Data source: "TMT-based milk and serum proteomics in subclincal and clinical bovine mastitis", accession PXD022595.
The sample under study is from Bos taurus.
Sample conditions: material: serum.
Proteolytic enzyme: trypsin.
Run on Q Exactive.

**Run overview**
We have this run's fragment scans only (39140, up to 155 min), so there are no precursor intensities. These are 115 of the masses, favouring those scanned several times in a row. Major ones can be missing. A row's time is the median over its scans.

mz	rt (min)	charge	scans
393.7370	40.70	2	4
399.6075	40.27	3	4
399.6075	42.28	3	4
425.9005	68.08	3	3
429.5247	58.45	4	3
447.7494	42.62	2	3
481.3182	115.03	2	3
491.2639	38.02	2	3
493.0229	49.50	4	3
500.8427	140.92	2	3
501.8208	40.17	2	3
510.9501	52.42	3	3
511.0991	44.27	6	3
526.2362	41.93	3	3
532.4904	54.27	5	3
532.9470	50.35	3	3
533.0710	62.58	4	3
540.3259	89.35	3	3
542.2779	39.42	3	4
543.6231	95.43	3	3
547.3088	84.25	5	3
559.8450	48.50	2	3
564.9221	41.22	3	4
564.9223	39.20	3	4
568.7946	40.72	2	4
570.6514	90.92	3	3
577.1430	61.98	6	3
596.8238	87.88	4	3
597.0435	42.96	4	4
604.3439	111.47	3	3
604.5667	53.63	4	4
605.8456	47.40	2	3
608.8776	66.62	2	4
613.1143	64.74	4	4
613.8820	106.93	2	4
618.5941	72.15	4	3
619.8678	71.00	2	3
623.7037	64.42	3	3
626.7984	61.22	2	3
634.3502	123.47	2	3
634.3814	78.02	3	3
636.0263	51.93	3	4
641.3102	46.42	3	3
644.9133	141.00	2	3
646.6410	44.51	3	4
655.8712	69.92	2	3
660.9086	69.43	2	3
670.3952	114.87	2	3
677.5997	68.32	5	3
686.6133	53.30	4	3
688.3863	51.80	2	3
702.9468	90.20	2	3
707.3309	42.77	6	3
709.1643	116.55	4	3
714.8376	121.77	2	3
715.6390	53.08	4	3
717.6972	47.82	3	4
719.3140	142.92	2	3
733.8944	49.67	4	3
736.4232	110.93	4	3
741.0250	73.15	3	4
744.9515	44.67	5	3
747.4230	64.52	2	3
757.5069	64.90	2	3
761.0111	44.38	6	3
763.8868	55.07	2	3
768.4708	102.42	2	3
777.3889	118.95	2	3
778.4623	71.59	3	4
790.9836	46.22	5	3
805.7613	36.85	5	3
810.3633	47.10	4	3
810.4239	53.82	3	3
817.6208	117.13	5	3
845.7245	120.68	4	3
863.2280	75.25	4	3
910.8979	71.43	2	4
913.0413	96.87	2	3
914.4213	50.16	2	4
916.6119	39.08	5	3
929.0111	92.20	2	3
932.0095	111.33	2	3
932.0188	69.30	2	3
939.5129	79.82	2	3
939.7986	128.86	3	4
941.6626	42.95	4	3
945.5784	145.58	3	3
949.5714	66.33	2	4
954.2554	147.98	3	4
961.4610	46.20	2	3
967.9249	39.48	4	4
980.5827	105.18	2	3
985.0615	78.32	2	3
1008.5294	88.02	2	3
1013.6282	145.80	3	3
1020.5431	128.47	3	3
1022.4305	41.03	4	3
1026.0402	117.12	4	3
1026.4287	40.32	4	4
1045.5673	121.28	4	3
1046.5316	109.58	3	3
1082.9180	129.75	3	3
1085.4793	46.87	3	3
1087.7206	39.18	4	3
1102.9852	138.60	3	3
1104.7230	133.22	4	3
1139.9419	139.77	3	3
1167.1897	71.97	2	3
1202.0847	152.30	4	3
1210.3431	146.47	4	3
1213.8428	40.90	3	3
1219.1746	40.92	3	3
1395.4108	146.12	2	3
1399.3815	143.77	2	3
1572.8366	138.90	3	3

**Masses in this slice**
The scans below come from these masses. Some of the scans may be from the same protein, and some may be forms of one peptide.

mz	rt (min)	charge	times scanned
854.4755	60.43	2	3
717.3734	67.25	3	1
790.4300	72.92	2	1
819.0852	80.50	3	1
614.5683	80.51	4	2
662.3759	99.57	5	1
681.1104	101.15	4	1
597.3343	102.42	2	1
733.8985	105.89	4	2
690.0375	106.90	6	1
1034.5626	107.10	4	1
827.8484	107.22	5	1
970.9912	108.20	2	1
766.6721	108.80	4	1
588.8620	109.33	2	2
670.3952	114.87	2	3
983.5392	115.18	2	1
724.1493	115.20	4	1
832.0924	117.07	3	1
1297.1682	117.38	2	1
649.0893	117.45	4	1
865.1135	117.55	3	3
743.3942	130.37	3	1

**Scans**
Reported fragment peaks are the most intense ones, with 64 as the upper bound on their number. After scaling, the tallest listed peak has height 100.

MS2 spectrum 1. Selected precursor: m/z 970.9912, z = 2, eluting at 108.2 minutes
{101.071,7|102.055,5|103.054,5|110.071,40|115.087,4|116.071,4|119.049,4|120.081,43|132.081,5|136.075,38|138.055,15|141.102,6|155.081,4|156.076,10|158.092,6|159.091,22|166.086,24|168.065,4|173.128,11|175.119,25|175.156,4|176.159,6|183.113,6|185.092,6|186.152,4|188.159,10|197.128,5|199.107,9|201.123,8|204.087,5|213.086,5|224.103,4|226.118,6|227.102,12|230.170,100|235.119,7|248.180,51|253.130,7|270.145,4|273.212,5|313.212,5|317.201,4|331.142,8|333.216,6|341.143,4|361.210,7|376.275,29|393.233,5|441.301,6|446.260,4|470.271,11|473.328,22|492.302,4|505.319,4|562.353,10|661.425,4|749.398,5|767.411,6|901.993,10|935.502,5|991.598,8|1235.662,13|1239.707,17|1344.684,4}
Labelled peaks: 175.119 = y1 +R; 991.598 = y8; 1235.662 = y10 +ED; 158.092 = y1-NH3; 446.260 = a2; 102.055 = Imm-E; 136.075 = Imm-Y; 230.170 = tag ion
Match: (+229.16)-M(+15.99)PC(+57.02)AEDYLSLILNR picked at isotope +1
Match confidence: 20%
Other possibilities: (+229.16)-MP(+15.99)C(+57.02)AEDYLSLILNR picked at isotope +1 5%; none of these 75%
These differ only in where the modification sits.

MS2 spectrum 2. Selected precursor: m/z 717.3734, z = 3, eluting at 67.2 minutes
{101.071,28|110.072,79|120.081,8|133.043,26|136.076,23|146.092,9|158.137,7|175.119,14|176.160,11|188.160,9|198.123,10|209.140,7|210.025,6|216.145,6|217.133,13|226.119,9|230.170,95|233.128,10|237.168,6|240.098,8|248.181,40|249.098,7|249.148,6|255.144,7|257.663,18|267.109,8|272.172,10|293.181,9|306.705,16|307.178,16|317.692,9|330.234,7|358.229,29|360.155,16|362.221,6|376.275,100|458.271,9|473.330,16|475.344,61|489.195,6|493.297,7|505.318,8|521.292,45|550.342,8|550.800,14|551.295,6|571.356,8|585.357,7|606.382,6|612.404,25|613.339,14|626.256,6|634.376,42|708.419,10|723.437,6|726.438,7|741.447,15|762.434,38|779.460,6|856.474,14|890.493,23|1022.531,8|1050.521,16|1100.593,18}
Labelled peaks: 376.275 = y1 +K(+229.16); 475.344 = y2 +V; 612.404 = y3 +H; 306.705 = y3^2+; 741.447 = y4 +E; 856.474 = y5 +D; 1100.593 = y7 +PF; 550.800 = y7^2+; 358.229 = b1 +(+229.16)-Q; 521.292 = b2 +Y; 634.376 = b3 +L; 762.434 = b4 +Q; 890.493 = b5 +Q; 1050.521 = b6 +C(+57.02); 723.437 = y4-H2O; 362.221 = y4-H2O^2+; 330.234 = a1; 493.297 = a2; 606.382 = a3; 1022.531 = a6; 249.098 = internal EH-H2O; 267.109 = internal EH; 360.155 = internal PFD; 489.195 = internal PFDE; 626.256 = internal PFDEH; 101.071 = Imm-Q; 110.072 = Imm-H; 120.081 = Imm-F; 133.043 = Imm-C(cam); 136.076 = Imm-Y; 230.170 = tag ion
Match: (+229.16)-QYLQQC(+57.02)PFDEHVK(+229.16)
Match confidence: 99%
Other possibilities: none

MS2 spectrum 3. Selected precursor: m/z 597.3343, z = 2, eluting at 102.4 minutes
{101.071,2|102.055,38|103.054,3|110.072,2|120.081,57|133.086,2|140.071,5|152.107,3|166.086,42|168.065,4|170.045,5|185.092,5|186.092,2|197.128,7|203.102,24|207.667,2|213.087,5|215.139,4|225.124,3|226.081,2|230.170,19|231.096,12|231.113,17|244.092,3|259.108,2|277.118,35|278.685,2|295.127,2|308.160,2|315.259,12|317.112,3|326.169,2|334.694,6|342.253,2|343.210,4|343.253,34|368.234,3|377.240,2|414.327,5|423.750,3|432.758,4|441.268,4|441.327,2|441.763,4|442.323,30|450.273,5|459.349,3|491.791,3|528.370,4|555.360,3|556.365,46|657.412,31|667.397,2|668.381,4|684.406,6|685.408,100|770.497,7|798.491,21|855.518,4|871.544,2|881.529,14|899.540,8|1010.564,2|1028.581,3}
Labelled peaks: 166.086 = y1 +F; 295.127 = y2 +E; 343.253 = b1 +(+229.16)-L; 442.323 = b2 +V; 556.365 = b3 +N; 685.408 = b4 +E; 798.491 = b5 +L; 899.540 = b6 +T; 1028.581 = b7 +E; 277.118 = y2-H2O; 667.397 = b4-H2O; 668.381 = b4-NH3; 881.529 = b6-H2O; 1010.564 = b7-H2O; 315.259 = a1; 414.327 = a2; 528.370 = a3; 657.412 = a4; 770.497 = a5; 871.544 = a6; 197.128 = internal LT-H2O; 203.102 = internal TE-CO; 213.087 = internal TE-H2O; 215.139 = internal LT; 226.081 = internal NE-H2O; 231.096 = internal TE; 244.092 = internal NE; 102.055 = Imm-E; 120.081 = Imm-F; 230.170 = tag ion
Match: (+229.16)-LVNELTEF
Match confidence: 99%
Other possibilities: none

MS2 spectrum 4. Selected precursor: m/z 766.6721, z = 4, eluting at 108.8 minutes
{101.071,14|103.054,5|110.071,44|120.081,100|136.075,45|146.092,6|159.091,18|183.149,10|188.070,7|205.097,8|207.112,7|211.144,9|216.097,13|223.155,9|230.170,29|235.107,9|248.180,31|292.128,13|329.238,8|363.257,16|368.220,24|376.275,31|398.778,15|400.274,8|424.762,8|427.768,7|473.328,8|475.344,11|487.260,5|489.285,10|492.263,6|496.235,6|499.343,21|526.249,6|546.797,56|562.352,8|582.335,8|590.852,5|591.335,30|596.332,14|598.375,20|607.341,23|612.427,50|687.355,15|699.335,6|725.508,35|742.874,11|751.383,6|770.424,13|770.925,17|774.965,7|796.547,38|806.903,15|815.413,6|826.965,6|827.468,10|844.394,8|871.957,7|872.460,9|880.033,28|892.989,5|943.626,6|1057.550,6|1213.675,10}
Labelled peaks: 427.768 = y5^2+; 1213.675 = y8 +PFD; 607.341 = y8^2+; 687.355 = y9^2+ +C(+57.02); 751.383 = y10^2+ +Q; 815.413 = y11^2+ +Q; 871.957 = y12^2+ +L; 400.274 = b2 +(+229.16)-GL; 499.343 = b3 +V; 612.427 = b4 +L; 725.508 = b5 +I; 796.547 = b6 +A; 742.874 = y10-NH3^2+; 806.903 = y11-NH3^2+; 207.112 = internal FS-CO; 216.097 = internal SQ; 235.107 = internal FS; 292.128 = internal QY; 101.071 = Imm-Q; 110.071 = Imm-H; 120.081 = Imm-F; 136.075 = Imm-Y; 230.170 = tag ion; 872.460 = y12^2+ isotope
Match: (+229.16)-GLVLIAFSQYLQQC(+57.02)PFDEHVK(+229.16)L
Match confidence: 99%
Other possibilities: none

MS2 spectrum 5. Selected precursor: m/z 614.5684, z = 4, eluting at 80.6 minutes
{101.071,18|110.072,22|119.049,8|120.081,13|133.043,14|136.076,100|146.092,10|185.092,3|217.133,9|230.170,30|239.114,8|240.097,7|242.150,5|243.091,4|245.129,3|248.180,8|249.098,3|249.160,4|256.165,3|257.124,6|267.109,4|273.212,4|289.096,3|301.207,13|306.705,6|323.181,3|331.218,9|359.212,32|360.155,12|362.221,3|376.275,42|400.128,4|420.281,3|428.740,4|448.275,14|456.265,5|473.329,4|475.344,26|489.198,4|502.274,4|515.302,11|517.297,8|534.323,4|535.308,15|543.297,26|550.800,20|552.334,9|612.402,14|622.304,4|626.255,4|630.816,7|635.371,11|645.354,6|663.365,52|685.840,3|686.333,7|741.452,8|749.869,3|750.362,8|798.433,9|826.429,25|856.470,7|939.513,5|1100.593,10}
Relative to scan 2, the neutral mass is about 305.15 Da heavier. The peaks in common include scan 2's y1, y2, y3, y3^2+, y4, y5, y7 and y7^2+. Shifted by that mass: scan 2's b1 to 663.365 (b4 here), b2 to 826.429 (b5 here), b3 to 939.513 (b6 here).
Labelled peaks: 376.275 = y1 +K(+229.16); 475.344 = y2 +V; 612.402 = y3 +H; 306.705 = y3^2+; 741.452 = y4 +E; 856.470 = y5 +D; 428.740 = y5^2+; 502.274 = y6^2+ +F; 1100.593 = y7 +P; 550.800 = y7^2+; 630.816 = y8^2+ +C(+57.02); 301.207 = b1 +(+229.16)-A; 448.275 = b2 +F; 535.308 = b3 +S; 663.365 = b4 +Q; 826.429 = b5 +Y; 939.513 = b6 +L; 362.221 = y4-H2O^2+; 622.304 = y8-NH3^2+; 685.840 = y9-H2O^2+; 686.333 = y9-NH3^2+; 749.869 = y10-H2O^2+; 750.362 = y10-NH3^2+; 517.297 = b3-H2O; 645.354 = b4-H2O; 273.212 = a1; 420.281 = a2; 635.371 = a4; 798.433 = a5; 217.133 = internal PF-CO; 239.114 = internal EH-CO; 242.150 = internal LQ; 245.129 = internal PF; 249.098 = internal EH-H2O; 257.124 = internal QQ; 267.109 = internal EH; 289.096 = internal QC(+57.02); 360.155 = internal PFD; 489.198 = internal PFDE; 626.255 = internal PFDEH; 101.071 = Imm-Q; 110.072 = Imm-H; 120.081 = Imm-F; 133.043 = Imm-C(cam); 136.076 = Imm-Y; 230.170 = tag ion
Match: (+229.16)-AFSQYLQQC(+57.02)PFDEHVK(+229.16)
Match confidence: 99%
Other possibilities: none

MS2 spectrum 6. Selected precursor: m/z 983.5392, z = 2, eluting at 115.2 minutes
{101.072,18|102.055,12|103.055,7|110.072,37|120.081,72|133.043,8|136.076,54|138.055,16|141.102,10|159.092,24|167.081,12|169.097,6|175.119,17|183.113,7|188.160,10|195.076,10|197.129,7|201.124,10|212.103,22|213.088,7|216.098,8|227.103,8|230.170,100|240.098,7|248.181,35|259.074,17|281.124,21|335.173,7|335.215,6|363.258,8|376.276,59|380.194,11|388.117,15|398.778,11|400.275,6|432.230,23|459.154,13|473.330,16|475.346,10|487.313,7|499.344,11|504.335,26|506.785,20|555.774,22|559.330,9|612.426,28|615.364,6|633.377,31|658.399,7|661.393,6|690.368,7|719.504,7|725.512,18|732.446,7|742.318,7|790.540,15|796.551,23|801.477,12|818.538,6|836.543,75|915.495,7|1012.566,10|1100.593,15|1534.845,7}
Relative to scan 4, the neutral mass is about 1097.60 Da lighter. The peaks in common include scan 4's b2, b3, b4, b5 and b6.
Labelled peaks: 400.275 = b2 +(+229.16)-GL; 499.344 = b3 +V; 612.426 = b4 +L; 725.512 = b5 +I; 796.551 = b6 +A; 101.072 = Imm-Q; 120.081 = Imm-F; 133.043 = Imm-C(cam); 136.076 = Imm-Y; 230.170 = tag ion
Match: (+229.16)-GLVLIAFSQYLQQC(+57.02)P
Match confidence: 60%
Other possibilities: none of these 40%

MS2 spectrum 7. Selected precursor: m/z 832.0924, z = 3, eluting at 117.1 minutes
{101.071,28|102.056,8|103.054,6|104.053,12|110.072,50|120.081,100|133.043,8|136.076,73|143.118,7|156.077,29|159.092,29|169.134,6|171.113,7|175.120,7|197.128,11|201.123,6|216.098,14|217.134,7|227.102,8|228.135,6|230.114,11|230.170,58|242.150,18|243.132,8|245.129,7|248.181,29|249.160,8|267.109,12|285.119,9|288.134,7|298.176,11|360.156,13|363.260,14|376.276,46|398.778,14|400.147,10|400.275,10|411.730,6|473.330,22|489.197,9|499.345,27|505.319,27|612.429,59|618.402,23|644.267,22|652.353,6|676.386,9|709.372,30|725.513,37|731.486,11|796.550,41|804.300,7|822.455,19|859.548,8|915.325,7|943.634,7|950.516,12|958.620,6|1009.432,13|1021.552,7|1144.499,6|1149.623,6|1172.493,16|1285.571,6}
Compared with scan 4, the neutral mass is about 569.40 Da lighter. Recurring here: scan 4's b2, b3, b4, b5 and b6. Moved by the same mass: scan 4's y8 to 644.267 (y5 here).
Labelled peaks: 156.077 = y1 +H; 285.119 = y2 +E; 400.147 = y3 +D; 644.267 = y5 +PF; 804.300 = y6 +C(+57.02); 400.275 = b2 +(+229.16)-GL; 499.345 = b3 +V; 612.429 = b4 +L; 725.513 = b5 +I; 796.550 = b6 +A; 267.109 = y2-H2O; 915.325 = y7-NH3; 216.098 = internal SQ; 217.134 = internal PF-CO; 242.150 = internal LQ; 245.129 = internal PF; 360.156 = internal PFD; 489.197 = internal PFDE; 101.071 = Imm-Q; 102.056 = Imm-E; 110.072 = Imm-H; 120.081 = Imm-F; 133.043 = Imm-C(cam); 136.076 = Imm-Y; 230.170 = tag ion
Match: (+229.16)-GLVLIAFSQYLQQC(+57.02)PFDEH
Match confidence: 99%
Other possibilities: none

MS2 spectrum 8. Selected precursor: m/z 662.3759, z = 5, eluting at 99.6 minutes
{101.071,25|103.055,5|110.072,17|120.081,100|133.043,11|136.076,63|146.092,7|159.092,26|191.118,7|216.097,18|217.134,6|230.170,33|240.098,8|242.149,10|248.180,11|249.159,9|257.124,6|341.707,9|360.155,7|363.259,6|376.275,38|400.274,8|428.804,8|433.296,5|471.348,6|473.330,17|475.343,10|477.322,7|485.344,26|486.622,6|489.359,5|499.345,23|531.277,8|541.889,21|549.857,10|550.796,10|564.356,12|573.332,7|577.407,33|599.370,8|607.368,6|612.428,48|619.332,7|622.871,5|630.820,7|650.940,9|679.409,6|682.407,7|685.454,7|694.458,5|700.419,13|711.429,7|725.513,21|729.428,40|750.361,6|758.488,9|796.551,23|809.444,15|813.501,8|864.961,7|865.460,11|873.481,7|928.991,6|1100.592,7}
Against scan 5, this peptide measures about 852.60 Da heavier. Recurring here: that scan's y1, y2, y7, y7^2+ and y8^2+.
Labelled peaks: 376.275 = y1 +K(+229.16); 475.343 = y2 +V; 1100.592 = y7; 550.796 = y7^2+; 630.820 = y8^2+ +C(+57.02); 428.804 = b4^2+; 485.344 = b5^2+ +L; 541.889 = b6^2+ +I; 577.407 = b7^2+ +A; 650.940 = b8^2+ +F; 694.458 = b9^2+ +S; 758.488 = b10^2+ +Q; 750.361 = y10-NH3^2+; 685.454 = b9-H2O^2+; 216.097 = internal SQ; 242.149 = internal LQ; 257.124 = internal QQ; 360.155 = internal PFD; 101.071 = Imm-Q; 110.072 = Imm-H; 120.081 = Imm-F; 133.043 = Imm-C(cam); 136.076 = Imm-Y; 230.170 = tag ion
Match: (+229.16)-K(+229.16)GLVLIAFSQYLQQC(+57.02)PFDEHVK(+229.16)
Match confidence: 99%
Other possibilities: none

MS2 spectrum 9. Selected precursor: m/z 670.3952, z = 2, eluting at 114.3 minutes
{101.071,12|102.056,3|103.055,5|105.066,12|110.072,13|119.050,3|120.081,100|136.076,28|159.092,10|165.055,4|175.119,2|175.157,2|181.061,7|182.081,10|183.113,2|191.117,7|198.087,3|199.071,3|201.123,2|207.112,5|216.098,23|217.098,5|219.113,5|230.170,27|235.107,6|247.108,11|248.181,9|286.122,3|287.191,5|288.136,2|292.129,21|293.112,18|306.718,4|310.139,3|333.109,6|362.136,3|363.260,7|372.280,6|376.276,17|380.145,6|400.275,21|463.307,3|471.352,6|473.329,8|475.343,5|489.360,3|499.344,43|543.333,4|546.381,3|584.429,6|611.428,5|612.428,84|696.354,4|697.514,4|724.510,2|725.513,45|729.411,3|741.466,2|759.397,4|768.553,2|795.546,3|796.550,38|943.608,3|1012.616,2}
Relative to scan 7, this peptide measures about 1154.48 Da lighter. The peaks in common include scan 7's b2, b3, b4, b5 and b6.
Labelled peaks: 182.081 = y1 +Y; 310.139 = y2 +Q; 287.191 = b1 +(+229.16)-G; 400.275 = b2 +L; 499.344 = b3 +V; 612.428 = b4 +L; 725.513 = b5 +I; 796.550 = b6 +A; 943.608 = b7 +F; 292.129 = y2-H2O; 293.112 = y2-NH3; 380.145 = y3-NH3; 372.280 = a2; 471.352 = a3; 584.429 = a4; 697.514 = a5; 768.553 = a6; 191.117 = internal AF-CO; 198.087 = internal SQ-H2O; 207.112 = internal FS-CO; 216.098 = internal SQ; 217.098 = internal FS-H2O; 219.113 = internal AF; 235.107 = internal FS; 101.071 = Imm-Q; 120.081 = Imm-F; 136.076 = Imm-Y; 230.170 = tag ion
Match: (+229.16)-GLVLIAFSQY
Match confidence: 99%
Other possibilities: none

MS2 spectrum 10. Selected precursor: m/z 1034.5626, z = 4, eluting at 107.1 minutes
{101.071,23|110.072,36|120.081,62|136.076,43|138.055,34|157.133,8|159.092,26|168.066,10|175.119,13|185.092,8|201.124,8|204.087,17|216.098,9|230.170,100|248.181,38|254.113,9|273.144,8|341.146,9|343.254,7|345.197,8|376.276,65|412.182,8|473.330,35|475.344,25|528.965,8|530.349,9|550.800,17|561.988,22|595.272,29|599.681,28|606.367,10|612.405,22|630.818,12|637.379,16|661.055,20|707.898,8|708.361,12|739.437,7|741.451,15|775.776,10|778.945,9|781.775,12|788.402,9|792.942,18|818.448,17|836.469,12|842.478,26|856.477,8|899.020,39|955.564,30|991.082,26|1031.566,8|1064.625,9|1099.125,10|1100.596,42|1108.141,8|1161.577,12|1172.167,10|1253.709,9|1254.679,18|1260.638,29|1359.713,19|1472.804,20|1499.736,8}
Relative to scan 8, the neutral mass is about 827.38 Da heavier. Shared peaks include that scan's y1, y2, y7, y7^2+ and y8^2+. Shifted by that mass, divided by the ion's charge: that scan's b4^2+ to 842.478 (b11^2+ here), b5^2+ to 899.020 (b12^2+ here), b6^2+ to 955.564 (b13^2+ here), b7^2+ to 991.082 (b14^2+ here), b8^2+ to 1064.625 (b15^2+ here).
Labelled peaks: 376.276 = y1 +K(+229.16); 475.344 = y2 +V; 612.405 = y3 +H; 741.451 = y4 +E; 856.477 = y5 +D; 1100.596 = y7 +PF; 550.800 = y7^2+; 1260.638 = y8 +C(+57.02); 630.818 = y8^2+; 345.197 = b1 +(+229.16)-D; 707.898 = b8^2+; 792.942 = b10^2+ +GL; 528.965 = b10^3+; 842.478 = b11^2+ +V; 561.988 = b11^3+; 899.020 = b12^2+ +L; 599.681 = b12^3+; 955.564 = b13^2+ +I; 637.379 = b13^3+; 991.082 = b14^2+ +A; 661.055 = b14^3+; 1064.625 = b15^2+ +F; 1108.141 = b16^2+ +S; 1172.167 = b17^2+ +Q; 781.775 = b17^3+; 1253.709 = b18^2+ +Y; 1499.736 = y10-NH3; 1161.577 = y17-NH3^2+; 1099.125 = b16-H2O^2+; 216.098 = internal SQ; 101.071 = Imm-Q; 110.072 = Imm-H; 120.081 = Imm-F; 136.076 = Imm-Y; 230.170 = tag ion
Match: (+229.16)-DLGEEHFK(+229.16)GLVLIAFSQYLQQC(+57.02)PFDEHVK(+229.16)
Match confidence: 90%
Other possibilities: none

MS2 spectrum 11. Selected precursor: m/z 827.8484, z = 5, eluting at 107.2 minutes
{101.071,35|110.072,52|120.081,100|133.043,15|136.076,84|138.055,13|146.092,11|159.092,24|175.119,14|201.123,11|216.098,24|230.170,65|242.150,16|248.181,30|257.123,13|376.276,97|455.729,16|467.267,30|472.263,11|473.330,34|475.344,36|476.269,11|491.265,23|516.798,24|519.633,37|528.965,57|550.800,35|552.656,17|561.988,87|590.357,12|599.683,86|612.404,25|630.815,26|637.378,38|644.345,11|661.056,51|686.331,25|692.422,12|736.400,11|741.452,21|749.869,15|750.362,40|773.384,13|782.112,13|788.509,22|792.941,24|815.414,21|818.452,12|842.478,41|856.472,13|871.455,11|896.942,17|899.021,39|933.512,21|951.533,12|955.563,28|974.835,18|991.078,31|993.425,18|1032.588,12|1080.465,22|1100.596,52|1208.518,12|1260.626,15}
The same neutral mass as scan 10, in a different charge state and at about the same time. The peaks in common include scan 10's y2, y3, y4, y5, y7, y7^2+, y8 and y8^2+.
Labelled peaks: 376.276 = y1 +K(+229.16); 475.344 = y2 +V; 612.404 = y3 +H; 741.452 = y4 +E; 856.472 = y5 +D; 1100.596 = y7 +PF; 550.800 = y7^2+; 1260.626 = y8 +C(+57.02); 630.815 = y8^2+; 815.414 = y11^2+ +LQQ; 896.942 = y12^2+ +Y; 644.345 = b4; 773.384 = b5 +E; 455.729 = b6^2+ +H; 472.263 = b8^3+ +FK(+229.16); 736.400 = b9^2+ +G; 491.265 = b9^3+; 792.941 = b10^2+ +L; 528.965 = b10^3+; 842.478 = b11^2+ +V; 561.988 = b11^3+; 899.021 = b12^2+ +L; 599.683 = b12^3+; 955.563 = b13^2+ +I; 637.378 = b13^3+; 991.078 = b14^2+ +A; 661.056 = b14^3+; 686.331 = y9-NH3^2+; 749.869 = y10-H2O^2+; 750.362 = y10-NH3^2+; 216.098 = internal SQ; 242.150 = internal LQ; 257.123 = internal QQ; 101.071 = Imm-Q; 110.072 = Imm-H; 120.081 = Imm-F; 133.043 = Imm-C(cam); 136.076 = Imm-Y; 230.170 = tag ion
Match: (+229.16)-DLGEEHFK(+229.16)GLVLIAFSQYLQQC(+57.02)PFDEHVK(+229.16)
Match confidence: 99%
Other possibilities: none

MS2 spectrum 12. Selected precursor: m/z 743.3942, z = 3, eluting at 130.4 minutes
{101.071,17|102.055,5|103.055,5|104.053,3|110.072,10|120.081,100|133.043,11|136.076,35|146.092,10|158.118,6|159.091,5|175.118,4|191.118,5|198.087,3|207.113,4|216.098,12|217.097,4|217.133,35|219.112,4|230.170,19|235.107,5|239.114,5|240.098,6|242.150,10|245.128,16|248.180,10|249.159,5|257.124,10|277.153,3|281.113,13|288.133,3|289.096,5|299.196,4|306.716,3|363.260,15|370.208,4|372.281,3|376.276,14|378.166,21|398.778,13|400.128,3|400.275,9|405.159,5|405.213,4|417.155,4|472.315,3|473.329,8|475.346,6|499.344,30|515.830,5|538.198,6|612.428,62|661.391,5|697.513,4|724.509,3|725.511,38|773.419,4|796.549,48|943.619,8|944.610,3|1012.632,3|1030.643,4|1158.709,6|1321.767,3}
Relative to scan 7, the neutral mass is about 266.09 Da lighter. Recurring here: scan 7's b2, b3, b4, b5 and b6. Shifted by that mass: that scan's y5 to 378.166 (y3 here), y6 to 538.198 (y4 here).
Labelled peaks: 281.113 = y2 +FD; 378.166 = y3 +P; 538.198 = y4 +C(+57.02); 400.275 = b2 +(+229.16)-GL; 499.344 = b3 +V; 612.428 = b4 +L; 725.511 = b5 +I; 796.549 = b6 +A; 943.619 = b7 +F; 1030.643 = b8 +S; 1158.709 = b9 +Q; 1321.767 = b10 +Y; 1012.632 = b8-H2O; 372.281 = a2; 697.513 = a5; 191.118 = internal AF-CO; 198.087 = internal SQ-H2O; 207.113 = internal FS-CO; 216.098 = internal SQ; 217.097 = internal FS-H2O; 217.133 = internal PF-CO; 219.112 = internal AF; 235.107 = internal FS; 242.150 = internal LQ; 245.128 = internal PF; 249.159 = internal YL-CO; 257.124 = internal QQ; 277.153 = internal YL; 289.096 = internal QC(+57.02); 370.208 = internal LQQ; 405.159 = internal C(+57.02)PF; 405.213 = internal QYL; 417.155 = internal QQC(+57.02); 101.071 = Imm-Q; 120.081 = Imm-F; 133.043 = Imm-C(cam); 136.076 = Imm-Y; 230.170 = tag ion
Match: (+229.16)-GLVLIAFSQYLQQC(+57.02)PFD
Match confidence: 99%
Other possibilities: none

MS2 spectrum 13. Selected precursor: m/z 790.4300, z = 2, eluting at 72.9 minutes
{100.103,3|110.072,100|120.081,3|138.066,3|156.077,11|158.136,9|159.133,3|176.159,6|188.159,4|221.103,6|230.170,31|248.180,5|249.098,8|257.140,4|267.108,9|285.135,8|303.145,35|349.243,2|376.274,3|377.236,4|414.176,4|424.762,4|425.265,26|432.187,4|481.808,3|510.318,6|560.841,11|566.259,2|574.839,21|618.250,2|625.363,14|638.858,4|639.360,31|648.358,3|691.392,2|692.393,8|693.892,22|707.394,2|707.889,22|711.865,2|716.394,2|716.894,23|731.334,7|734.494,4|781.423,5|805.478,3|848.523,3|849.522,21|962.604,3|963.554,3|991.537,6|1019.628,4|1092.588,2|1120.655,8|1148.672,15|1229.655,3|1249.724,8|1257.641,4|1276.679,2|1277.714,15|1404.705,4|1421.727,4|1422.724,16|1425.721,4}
Labelled peaks: 303.145 = y2 +HF; 432.187 = y3 +E; 618.250 = y5 +GE; 731.334 = y6 +L; 377.236 = b1 +(+229.16)-F; 734.494 = b2 +K(+229.16); 849.522 = b3 +D; 962.604 = b4 +L; 481.808 = b4^2+; 1019.628 = b5 +G; 510.318 = b5^2+; 1148.672 = b6 +E; 574.839 = b6^2+; 1277.714 = b7 +E; 639.360 = b7^2+; 707.889 = b8^2+ +H; 285.135 = y2-H2O; 414.176 = y3-H2O; 349.243 = a1; 1249.724 = a7; 781.423 = parent-H2O^2+; 249.098 = internal EH-H2O; 267.108 = internal EH; 110.072 = Imm-H; 120.081 = Imm-F; 230.170 = tag ion
Match: (+229.16)-FK(+229.16)DLGEEHF
Match confidence: 99%
Other possibilities: none

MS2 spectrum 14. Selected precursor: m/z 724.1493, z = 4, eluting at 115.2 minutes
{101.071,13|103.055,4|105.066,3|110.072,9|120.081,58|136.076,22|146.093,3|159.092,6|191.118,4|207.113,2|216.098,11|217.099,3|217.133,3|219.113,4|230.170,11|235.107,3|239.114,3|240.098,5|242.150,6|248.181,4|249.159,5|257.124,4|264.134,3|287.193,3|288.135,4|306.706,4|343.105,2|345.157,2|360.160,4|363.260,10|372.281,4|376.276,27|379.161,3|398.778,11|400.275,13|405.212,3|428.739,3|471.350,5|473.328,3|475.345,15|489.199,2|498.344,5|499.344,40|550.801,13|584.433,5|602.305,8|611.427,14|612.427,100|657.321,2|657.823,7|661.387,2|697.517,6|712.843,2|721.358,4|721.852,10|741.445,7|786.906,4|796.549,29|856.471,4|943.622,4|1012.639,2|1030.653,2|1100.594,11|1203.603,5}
Relative to scan 4, the neutral mass is about 170.09 Da lighter. The peaks in common include that scan's b2, b3, b4 and b6. Shifted by that mass, divided by the ion's charge: scan 4's y9^2+ to 602.305 (y8^2+ here), y12^2+ to 786.906 (y11^2+ here).
Labelled peaks: 376.276 = y1 +K(+229.16); 475.345 = y2 +V; 306.706 = y3^2+ +H; 741.445 = y4 +E; 856.471 = y5 +D; 428.739 = y5^2+; 1100.594 = y7 +PF; 550.801 = y7^2+; 1203.603 = y8 +C; 602.305 = y8^2+; 786.906 = y11^2+ +LQQ; 287.193 = b1 +(+229.16)-G; 400.275 = b2 +L; 499.344 = b3 +V; 612.427 = b4 +L; 796.549 = b6 +IA; 943.622 = b7 +F; 1030.653 = b8 +S; 657.823 = y9-NH3^2+; 721.358 = y10-H2O^2+; 721.852 = y10-NH3^2+; 1012.639 = b8-H2O; 372.281 = a2; 471.350 = a3; 584.433 = a4; 191.118 = internal AF-CO; 207.113 = internal FS-CO; 216.098 = internal SQ; 217.099 = internal FS-H2O; 219.113 = internal AF; 235.107 = internal FS; 242.150 = internal LQ; 257.124 = internal QQ; 379.161 = internal SQY; 405.212 = internal QYL; 489.199 = internal PFDE; 101.071 = Imm-Q; 110.072 = Imm-H; 120.081 = Imm-F; 136.076 = Imm-Y; 230.170 = tag ion
Match: (+229.16)-GLVLIAFSQYLQQCPFDEHVK(+229.16)
Match confidence: 99%
Other possibilities: none

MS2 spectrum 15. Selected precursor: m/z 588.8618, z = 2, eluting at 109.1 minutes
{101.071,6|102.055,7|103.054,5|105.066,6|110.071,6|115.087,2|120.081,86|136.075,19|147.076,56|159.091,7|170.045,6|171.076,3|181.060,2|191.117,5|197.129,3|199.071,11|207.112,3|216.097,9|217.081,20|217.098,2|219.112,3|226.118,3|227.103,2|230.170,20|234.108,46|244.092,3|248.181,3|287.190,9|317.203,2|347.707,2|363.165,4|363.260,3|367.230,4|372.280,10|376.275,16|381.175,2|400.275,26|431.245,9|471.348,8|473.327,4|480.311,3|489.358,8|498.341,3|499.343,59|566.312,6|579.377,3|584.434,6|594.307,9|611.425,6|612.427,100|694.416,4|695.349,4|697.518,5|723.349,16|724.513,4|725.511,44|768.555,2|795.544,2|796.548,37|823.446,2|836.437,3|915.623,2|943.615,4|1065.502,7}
Compared with scan 9, the neutral mass is about 163.07 Da lighter. The peaks in common include that scan's b1, b2, b3, b4, b5, b6 and b7. Moved by the same mass: that scan's y2 to 147.076 (y1 here).
Labelled peaks: 147.076 = y1 +Q; 234.108 = y2 +S; 381.175 = y3 +F; 287.190 = b1 +(+229.16)-G; 400.275 = b2 +L; 499.343 = b3 +V; 612.427 = b4 +L; 725.511 = b5 +I; 796.548 = b6 +A; 943.615 = b7 +F; 216.097 = y2-H2O; 217.081 = y2-NH3; 363.165 = y3-H2O; 372.280 = a2; 471.348 = a3; 584.434 = a4; 697.518 = a5; 768.555 = a6; 915.623 = a7; 191.117 = internal AF-CO; 219.112 = internal AF; 101.071 = Imm-Q; 120.081 = Imm-F; 230.170 = tag ion
Match: (+229.16)-GLVLIAFSQ
Match confidence: 99%
Other possibilities: none

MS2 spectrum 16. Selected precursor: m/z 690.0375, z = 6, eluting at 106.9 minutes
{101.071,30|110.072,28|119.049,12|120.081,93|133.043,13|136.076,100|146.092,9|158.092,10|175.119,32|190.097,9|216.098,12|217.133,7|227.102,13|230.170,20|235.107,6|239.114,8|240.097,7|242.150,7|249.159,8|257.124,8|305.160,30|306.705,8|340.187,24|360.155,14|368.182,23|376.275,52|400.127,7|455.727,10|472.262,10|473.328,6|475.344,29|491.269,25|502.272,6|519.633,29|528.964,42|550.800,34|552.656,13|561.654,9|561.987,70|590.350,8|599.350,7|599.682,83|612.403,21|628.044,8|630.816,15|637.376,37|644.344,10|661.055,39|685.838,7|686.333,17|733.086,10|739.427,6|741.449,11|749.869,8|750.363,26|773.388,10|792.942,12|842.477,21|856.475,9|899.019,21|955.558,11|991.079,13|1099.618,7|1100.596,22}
Same neutral mass as scan 11, in a different charge state and at about the same time. Recurring here: that scan's y1, y2, y3, y4, y5, y7, y7^2+ and y8^2+.
Labelled peaks: 376.275 = y1 +K(+229.16); 475.344 = y2 +V; 612.403 = y3 +H; 306.705 = y3^2+; 741.449 = y4 +E; 856.475 = y5 +D; 502.272 = y6^2+ +F; 1100.596 = y7 +P; 550.800 = y7^2+; 630.816 = y8^2+ +C(+57.02); 644.344 = b4; 773.388 = b5 +E; 455.727 = b6^2+ +H; 472.262 = b8^3+ +FK(+229.16); 491.269 = b9^3+ +G; 792.942 = b10^2+ +L; 528.964 = b10^3+; 842.477 = b11^2+ +V; 561.987 = b11^3+; 899.019 = b12^2+ +L; 599.682 = b12^3+; 955.558 = b13^2+ +I; 637.376 = b13^3+; 991.079 = b14^2+ +A; 661.055 = b14^3+; 685.838 = y9-H2O^2+; 686.333 = y9-NH3^2+; 749.869 = y10-H2O^2+; 750.363 = y10-NH3^2+; 1099.618 = b16-NH3^2+; 216.098 = internal SQ; 235.107 = internal FS; 242.150 = internal LQ; 257.124 = internal QQ; 360.155 = internal PFD; 101.071 = Imm-Q; 110.072 = Imm-H; 120.081 = Imm-F; 133.043 = Imm-C(cam); 136.076 = Imm-Y; 230.170 = tag ion
Match: (+229.16)-DLGEEHFK(+229.16)GLVLIAFSQYLQQC(+57.02)PFDEHVK(+229.16)
Match confidence: 99%
Other possibilities: none

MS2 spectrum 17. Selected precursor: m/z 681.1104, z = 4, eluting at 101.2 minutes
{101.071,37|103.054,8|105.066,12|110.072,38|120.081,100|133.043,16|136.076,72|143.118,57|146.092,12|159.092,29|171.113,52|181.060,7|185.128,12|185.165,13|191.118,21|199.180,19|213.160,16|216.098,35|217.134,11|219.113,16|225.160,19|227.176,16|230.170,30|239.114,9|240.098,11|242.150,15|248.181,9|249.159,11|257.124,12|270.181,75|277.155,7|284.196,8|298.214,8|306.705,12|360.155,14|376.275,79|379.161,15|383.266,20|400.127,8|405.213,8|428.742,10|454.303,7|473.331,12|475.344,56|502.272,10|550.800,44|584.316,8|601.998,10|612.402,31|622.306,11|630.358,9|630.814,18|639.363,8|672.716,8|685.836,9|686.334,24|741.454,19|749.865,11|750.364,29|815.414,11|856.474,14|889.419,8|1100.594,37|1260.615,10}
Against scan 14, the neutral mass is about 172.16 Da lighter. Recurring here: that scan's y1, y2, y3^2+, y4, y5, y5^2+, y7 and y7^2+.
Labelled peaks: 376.275 = y1 +K(+229.16); 475.344 = y2 +V; 612.402 = y3 +H; 306.705 = y3^2+; 741.454 = y4 +E; 856.474 = y5 +D; 428.742 = y5^2+; 502.272 = y6^2+ +F; 1100.594 = y7 +P; 550.800 = y7^2+; 1260.615 = y8 +C(+57.02); 630.814 = y8^2+; 815.414 = y11^2+ +LQQ; 171.113 = b2 +GL; 270.181 = b3 +V; 383.266 = b4 +L; 622.306 = y8-NH3^2+; 685.836 = y9-H2O^2+; 686.334 = y9-NH3^2+; 749.865 = y10-H2O^2+; 750.364 = y10-NH3^2+; 143.118 = a2; 185.128 = internal IA; 185.165 = internal LV-CO; 191.118 = internal AF-CO; 199.180 = internal LI-CO; 213.160 = internal LV; 216.098 = internal SQ; 219.113 = internal AF; 227.176 = internal LI; 242.150 = internal LQ; 249.159 = internal YL-CO; 257.124 = internal QQ; 277.155 = internal YL; 298.214 = internal LIA; 360.155 = internal PFD; 379.161 = internal SQY; 405.213 = internal QYL; 101.071 = Imm-Q; 110.072 = Imm-H; 120.081 = Imm-F; 133.043 = Imm-C(cam); 136.076 = Imm-Y; 230.170 = tag ion
Match: GLVLIAFSQYLQQC(+57.02)PFDEHVK(+229.16)
Match confidence: 99%
Other possibilities: none

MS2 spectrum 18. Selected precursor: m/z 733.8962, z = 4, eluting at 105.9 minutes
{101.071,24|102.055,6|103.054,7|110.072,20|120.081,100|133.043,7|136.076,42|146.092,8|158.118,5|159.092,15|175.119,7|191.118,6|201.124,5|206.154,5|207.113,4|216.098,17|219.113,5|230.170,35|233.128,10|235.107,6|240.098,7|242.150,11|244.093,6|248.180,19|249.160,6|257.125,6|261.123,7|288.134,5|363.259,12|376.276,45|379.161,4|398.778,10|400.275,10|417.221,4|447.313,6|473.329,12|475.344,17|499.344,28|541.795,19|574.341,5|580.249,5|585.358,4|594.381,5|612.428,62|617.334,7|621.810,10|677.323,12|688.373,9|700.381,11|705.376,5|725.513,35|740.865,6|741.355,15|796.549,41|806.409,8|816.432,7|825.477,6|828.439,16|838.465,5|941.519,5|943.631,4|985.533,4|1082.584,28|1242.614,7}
Labelled peaks: 376.276 = y1 +K(+229.16); 475.344 = y2 +V; 838.465 = y5 +DE(-18.01)H; 985.533 = y6 +F; 1082.584 = y7 +P; 541.795 = y7^2+; 1242.614 = y8 +C(+57.02); 621.810 = y8^2+; 806.409 = y11^2+ +LQQ; 400.275 = b2 +(+229.16)-GL; 499.344 = b3 +V; 612.428 = b4 +L; 725.513 = b5 +I; 796.549 = b6 +A; 677.323 = y9-NH3^2+; 740.865 = y10-H2O^2+; 741.355 = y10-NH3^2+; 191.118 = internal AF-CO; 207.113 = internal FS-CO; 216.098 = internal SQ; 219.113 = internal AF; 235.107 = internal FS; 242.150 = internal LQ; 257.125 = internal QQ; 379.161 = internal SQY; 101.071 = Imm-Q; 110.072 = Imm-H; 120.081 = Imm-F; 133.043 = Imm-C(cam); 136.076 = Imm-Y; 230.170 = tag ion
Match: (+229.16)-GLVLIAFSQYLQQC(+57.02)PFDE(-18.01)HVK(+229.16)
Match confidence: 50%
Other possibilities: (+229.16)-GLVLIAFSQYLQQC(+57.02)PFD(-18.01)EHVK(+229.16) 40%
These differ only in where the modification sits.

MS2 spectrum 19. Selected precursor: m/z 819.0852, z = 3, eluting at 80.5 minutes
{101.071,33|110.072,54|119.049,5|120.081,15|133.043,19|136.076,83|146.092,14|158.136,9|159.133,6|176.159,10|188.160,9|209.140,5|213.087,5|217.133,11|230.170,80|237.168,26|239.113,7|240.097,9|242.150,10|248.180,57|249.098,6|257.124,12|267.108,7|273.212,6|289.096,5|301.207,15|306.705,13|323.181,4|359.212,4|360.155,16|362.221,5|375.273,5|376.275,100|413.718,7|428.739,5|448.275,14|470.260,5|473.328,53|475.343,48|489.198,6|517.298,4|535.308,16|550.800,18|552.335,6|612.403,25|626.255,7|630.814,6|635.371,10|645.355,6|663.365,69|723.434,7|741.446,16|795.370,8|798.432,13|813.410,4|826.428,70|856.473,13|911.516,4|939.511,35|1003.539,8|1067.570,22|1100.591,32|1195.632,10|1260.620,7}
Same neutral mass as scan 5, at another charge and at about the same time. The peaks in common include scan 5's y3, y3^2+, y4, y5, y5^2+, y7, y7^2+ and y8^2+.
Labelled peaks: 376.275 = y1 +K(+229.16); 475.343 = y2 +V; 612.403 = y3 +H; 306.705 = y3^2+; 741.446 = y4 +E; 856.473 = y5 +D; 428.739 = y5^2+; 1003.539 = y6 +F; 1100.591 = y7 +P; 550.800 = y7^2+; 1260.620 = y8 +C(+57.02); 630.814 = y8^2+; 301.207 = b1 +(+229.16)-A; 448.275 = b2 +F; 535.308 = b3 +S; 663.365 = b4 +Q; 826.428 = b5 +Y; 939.511 = b6 +L; 1067.570 = b7 +Q; 1195.632 = b8 +Q; 723.434 = y4-H2O; 362.221 = y4-H2O^2+; 517.298 = b3-H2O; 645.355 = b4-H2O; 273.212 = a1; 635.371 = a4; 798.432 = a5; 911.516 = a6; 813.410 = parent-NH3^3+; 239.113 = internal EH-CO; 242.150 = internal LQ; 249.098 = internal EH-H2O; 257.124 = internal QQ; 267.108 = internal EH; 289.096 = internal QC(+57.02); 360.155 = internal PFD; 489.198 = internal PFDE; 626.255 = internal PFDEH; 101.071 = Imm-Q; 110.072 = Imm-H; 120.081 = Imm-F; 133.043 = Imm-C(cam); 136.076 = Imm-Y; 230.170 = tag ion
Match: (+229.16)-AFSQYLQQC(+57.02)PFDEHVK(+229.16)
Match confidence: 99%
Other possibilities: none

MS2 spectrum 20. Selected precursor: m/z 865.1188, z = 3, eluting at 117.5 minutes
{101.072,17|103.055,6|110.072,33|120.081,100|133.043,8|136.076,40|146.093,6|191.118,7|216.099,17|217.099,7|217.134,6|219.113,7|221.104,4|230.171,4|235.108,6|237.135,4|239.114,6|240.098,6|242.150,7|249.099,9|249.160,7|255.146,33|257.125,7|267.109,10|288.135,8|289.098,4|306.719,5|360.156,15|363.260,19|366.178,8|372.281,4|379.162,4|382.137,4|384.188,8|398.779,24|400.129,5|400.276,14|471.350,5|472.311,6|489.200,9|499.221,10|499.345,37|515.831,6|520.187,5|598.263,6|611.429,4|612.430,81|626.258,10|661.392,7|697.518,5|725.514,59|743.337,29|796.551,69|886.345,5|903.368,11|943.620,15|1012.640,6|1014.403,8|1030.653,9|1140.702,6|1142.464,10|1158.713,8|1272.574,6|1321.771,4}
Relative to scan 7, this peptide measures about 99.08 Da heavier. Recurring here: scan 7's b2, b3, b4, b5 and b6. Shifted by that mass: scan 7's y2 to 384.188 (y3 here), y3 to 499.221 (y4 here), y5 to 743.337 (y6 here), y6 to 903.368 (y7 here).
Labelled peaks: 255.146 = y2 +HV; 384.188 = y3 +E; 499.221 = y4 +D; 743.337 = y6 +PF; 903.368 = y7 +C(+57.02); 1272.574 = y10 +LQQ; 400.276 = b2 +(+229.16)-GL; 499.345 = b3 +V; 612.430 = b4 +L; 725.514 = b5 +I; 796.551 = b6 +A; 943.620 = b7 +F; 1030.653 = b8 +S; 1158.713 = b9 +Q; 1321.771 = b10 +Y; 237.135 = y2-H2O; 366.178 = y3-H2O; 1014.403 = y8-NH3; 1142.464 = y9-NH3; 1012.640 = b8-H2O; 1140.702 = b9-H2O; 372.281 = a2; 471.350 = a3; 697.518 = a5; 191.118 = internal AF-CO; 216.099 = internal SQ; 217.099 = internal FS-H2O; 219.113 = internal AF; 235.108 = internal FS; 239.114 = internal EH-CO; 242.150 = internal LQ; 249.099 = internal EH-H2O; 257.125 = internal QQ; 267.109 = internal EH; 289.098 = internal QC(+57.02); 360.156 = internal PFD; 379.162 = internal SQY; 382.137 = internal DEH; 489.200 = internal PFDE; 520.187 = internal C(+57.02)PFD; 626.258 = internal PFDEH; 101.072 = Imm-Q; 110.072 = Imm-H; 120.081 = Imm-F; 133.043 = Imm-C(cam); 136.076 = Imm-Y; 230.171 = tag ion
Match: (+229.16)-GLVLIAFSQYLQQC(+57.02)PFDEHV
Match confidence: 99%
Other possibilities: none

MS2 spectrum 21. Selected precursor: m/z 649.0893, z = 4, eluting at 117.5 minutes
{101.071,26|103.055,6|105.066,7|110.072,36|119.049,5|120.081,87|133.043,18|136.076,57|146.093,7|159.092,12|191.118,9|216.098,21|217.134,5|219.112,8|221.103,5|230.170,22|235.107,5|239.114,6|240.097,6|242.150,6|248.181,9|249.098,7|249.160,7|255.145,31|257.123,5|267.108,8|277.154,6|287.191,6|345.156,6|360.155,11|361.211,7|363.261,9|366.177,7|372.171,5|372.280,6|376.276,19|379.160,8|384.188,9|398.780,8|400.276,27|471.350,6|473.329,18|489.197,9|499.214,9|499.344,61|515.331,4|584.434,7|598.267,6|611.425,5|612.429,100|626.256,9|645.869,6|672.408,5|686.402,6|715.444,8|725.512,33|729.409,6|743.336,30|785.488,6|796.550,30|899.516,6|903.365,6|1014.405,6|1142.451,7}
Same neutral mass as scan 20, in a different charge state and at about the same time. Shared peaks include that scan's b4, b5, b6, y2, y3, y4, y6 and y7.
Labelled peaks: 255.145 = y2 +HV; 384.188 = y3 +E; 499.214 = y4 +D; 743.336 = y6 +PF; 372.171 = y6^2+; 903.365 = y7 +C(+57.02); 287.191 = b1 +(+229.16)-G; 400.276 = b2 +L; 499.344 = b3 +V; 612.429 = b4 +L; 725.512 = b5 +I; 796.550 = b6 +A; 366.177 = y3-H2O; 1014.405 = y8-NH3; 1142.451 = y9-NH3; 372.280 = a2; 471.350 = a3; 584.434 = a4; 191.118 = internal AF-CO; 216.098 = internal SQ; 219.112 = internal AF; 235.107 = internal FS; 239.114 = internal EH-CO; 242.150 = internal LQ; 249.098 = internal EH-H2O; 249.160 = internal YL-CO; 257.123 = internal QQ; 267.108 = internal EH; 277.154 = internal YL; 360.155 = internal PFD; 379.160 = internal SQY; 489.197 = internal PFDE; 626.256 = internal PFDEH; 101.071 = Imm-Q; 110.072 = Imm-H; 120.081 = Imm-F; 133.043 = Imm-C(cam); 136.076 = Imm-Y; 230.170 = tag ion
Match: (+229.16)-GLVLIAFSQYLQQC(+57.02)PFDEHV
Match confidence: 99%
Other possibilities: none

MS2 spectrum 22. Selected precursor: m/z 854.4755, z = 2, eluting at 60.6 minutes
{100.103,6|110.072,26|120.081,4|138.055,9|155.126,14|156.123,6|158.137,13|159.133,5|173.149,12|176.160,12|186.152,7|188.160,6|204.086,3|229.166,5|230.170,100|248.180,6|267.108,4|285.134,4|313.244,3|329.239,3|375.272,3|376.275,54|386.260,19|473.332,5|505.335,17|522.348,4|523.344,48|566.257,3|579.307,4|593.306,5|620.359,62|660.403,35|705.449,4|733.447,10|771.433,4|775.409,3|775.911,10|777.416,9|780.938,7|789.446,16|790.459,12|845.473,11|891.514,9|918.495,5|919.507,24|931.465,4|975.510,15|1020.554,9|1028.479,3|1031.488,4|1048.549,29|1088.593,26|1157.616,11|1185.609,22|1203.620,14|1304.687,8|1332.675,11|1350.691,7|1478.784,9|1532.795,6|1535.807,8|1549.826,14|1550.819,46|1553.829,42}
Labelled peaks: 376.275 = y1 +K(+229.16); 523.344 = y2 +F; 660.403 = y3 +H; 789.446 = y4 +E; 918.495 = y5 +E; 975.510 = y6 +G; 1088.593 = y7 +L; 1203.620 = y8 +D; 780.938 = y9^2+ +K(+229.16); 505.335 = b2 +FK(+229.16); 620.359 = b3 +D; 733.447 = b4 +L; 790.459 = b5 +G; 919.507 = b6 +E; 1048.549 = b7 +E; 1185.609 = b8 +H; 593.306 = b8^2+; 1332.675 = b9 +F; 771.433 = y4-H2O; 705.449 = a4; 891.514 = a6; 1020.554 = a7; 1157.616 = a8; 1304.687 = a9; 845.473 = parent-H2O^2+; 267.108 = internal EH; 285.134 = internal HF; 110.072 = Imm-H; 120.081 = Imm-F; 230.170 = tag ion
Match: FK(+229.16)DLGEEHFK(+229.16)
Match confidence: 99%
Other possibilities: none

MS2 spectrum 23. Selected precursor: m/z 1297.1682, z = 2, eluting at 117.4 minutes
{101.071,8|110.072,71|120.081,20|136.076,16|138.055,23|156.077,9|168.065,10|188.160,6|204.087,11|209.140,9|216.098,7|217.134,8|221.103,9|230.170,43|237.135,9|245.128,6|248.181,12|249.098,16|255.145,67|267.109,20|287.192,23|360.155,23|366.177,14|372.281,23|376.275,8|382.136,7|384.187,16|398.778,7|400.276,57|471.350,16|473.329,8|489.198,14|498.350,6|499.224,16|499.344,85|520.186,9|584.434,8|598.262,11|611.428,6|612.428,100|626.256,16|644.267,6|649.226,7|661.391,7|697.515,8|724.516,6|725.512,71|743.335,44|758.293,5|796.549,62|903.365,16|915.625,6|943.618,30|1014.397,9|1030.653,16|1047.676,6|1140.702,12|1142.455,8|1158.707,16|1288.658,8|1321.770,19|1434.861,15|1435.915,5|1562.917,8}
The same neutral mass as scan 21, in a different charge state and at about the same time. Recurring here: scan 21's b3, b4, b5, b6, y2, y3, y6 and y7.
Labelled peaks: 255.145 = y2 +HV; 384.187 = y3 +E; 743.335 = y6 +PFD; 903.365 = y7 +C(+57.02); 287.192 = b1 +(+229.16)-G; 400.276 = b2 +L; 499.344 = b3 +V; 612.428 = b4 +L; 725.512 = b5 +I; 796.549 = b6 +A; 943.618 = b7 +F; 1030.653 = b8 +S; 1158.707 = b9 +Q; 1321.770 = b10 +Y; 1434.861 = b11 +L; 1562.917 = b12 +Q; 237.135 = y2-H2O; 366.177 = y3-H2O; 1014.397 = y8-NH3; 1142.455 = y9-NH3; 1140.702 = b9-H2O; 372.281 = a2; 471.350 = a3; 584.434 = a4; 697.515 = a5; 915.625 = a7; 1288.658 = parent-NH3^2+; 216.098 = internal SQ; 217.134 = internal PF-CO; 245.128 = internal PF; 249.098 = internal EH-H2O; 267.109 = internal EH; 360.155 = internal PFD; 382.136 = internal DEH; 489.198 = internal PFDE; 520.186 = internal C(+57.02)PFD; 626.256 = internal PFDEH; 101.071 = Imm-Q; 110.072 = Imm-H; 120.081 = Imm-F; 136.076 = Imm-Y; 230.170 = tag ion
Match: (+229.16)-GLVLIAFSQYLQQC(+57.02)PFDEHV
Match confidence: 99%
Other possibilities: none

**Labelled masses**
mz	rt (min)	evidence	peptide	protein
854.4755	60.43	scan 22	FK(+229.16)DLGEEHFK(+229.16)	ALB
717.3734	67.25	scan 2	(+229.16)-QYLQQC(+57.02)PFDEHVK(+229.16)	ALB
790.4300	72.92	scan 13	(+229.16)-FK(+229.16)DLGEEHF	ALB
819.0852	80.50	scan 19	(+229.16)-AFSQYLQQC(+57.02)PFDEHVK(+229.16)	ALB
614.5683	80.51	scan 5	(+229.16)-AFSQYLQQC(+57.02)PFDEHVK(+229.16)	ALB
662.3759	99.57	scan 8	(+229.16)-K(+229.16)GLVLIAFSQYLQQC(+57.02)PFDEHVK(+229.16)	ALB
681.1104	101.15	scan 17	GLVLIAFSQYLQQC(+57.02)PFDEHVK(+229.16)	ALB
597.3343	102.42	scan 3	(+229.16)-LVNELTEF	ALB
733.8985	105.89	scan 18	(+229.16)-GLVLIAFSQYLQQC(+57.02)PFDE(-18.01)HVK(+229.16) (site uncertain)	ALB
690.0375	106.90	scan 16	(+229.16)-DLGEEHFK(+229.16)GLVLIAFSQYLQQC(+57.02)PFDEHVK(+229.16)	ALB
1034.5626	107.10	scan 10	(+229.16)-DLGEEHFK(+229.16)GLVLIAFSQYLQQC(+57.02)PFDEHVK(+229.16)	ALB
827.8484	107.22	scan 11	(+229.16)-DLGEEHFK(+229.16)GLVLIAFSQYLQQC(+57.02)PFDEHVK(+229.16)	ALB
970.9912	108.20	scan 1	(+229.16)-M(+15.99)PC(+57.02)AEDYLSLILNR picked at isotope +1 (only a guess)	a variant or close relative of ALB, if the peptide is right
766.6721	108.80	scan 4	(+229.16)-GLVLIAFSQYLQQC(+57.02)PFDEHVK(+229.16)L	ALB
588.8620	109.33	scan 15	(+229.16)-GLVLIAFSQ	ALB
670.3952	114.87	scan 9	(+229.16)-GLVLIAFSQY	ALB
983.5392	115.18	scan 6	(+229.16)-GLVLIAFSQYLQQC(+57.02)P (uncertain)	ALB, if the peptide is right
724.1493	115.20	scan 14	(+229.16)-GLVLIAFSQYLQQCPFDEHVK(+229.16)	ALB
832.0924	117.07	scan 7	(+229.16)-GLVLIAFSQYLQQC(+57.02)PFDEH	ALB
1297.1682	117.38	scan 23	(+229.16)-GLVLIAFSQYLQQC(+57.02)PFDEHV	ALB
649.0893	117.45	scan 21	(+229.16)-GLVLIAFSQYLQQC(+57.02)PFDEHV	ALB
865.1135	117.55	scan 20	(+229.16)-GLVLIAFSQYLQQC(+57.02)PFDEHV	ALB
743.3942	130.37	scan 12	(+229.16)-GLVLIAFSQYLQQC(+57.02)PFD	ALB

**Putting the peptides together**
- Scans 2, 3, 4, 5, 7, 8, 9, 10, 11, 12, 13, 14, 15, 16, 17, 18, 19, 20, 21, 22 and 23: 14 peptides of Albumin (ALB, P02769). These scans cover residues 35-73 of its 607 residues. Scans 1 and 6 may belong here too.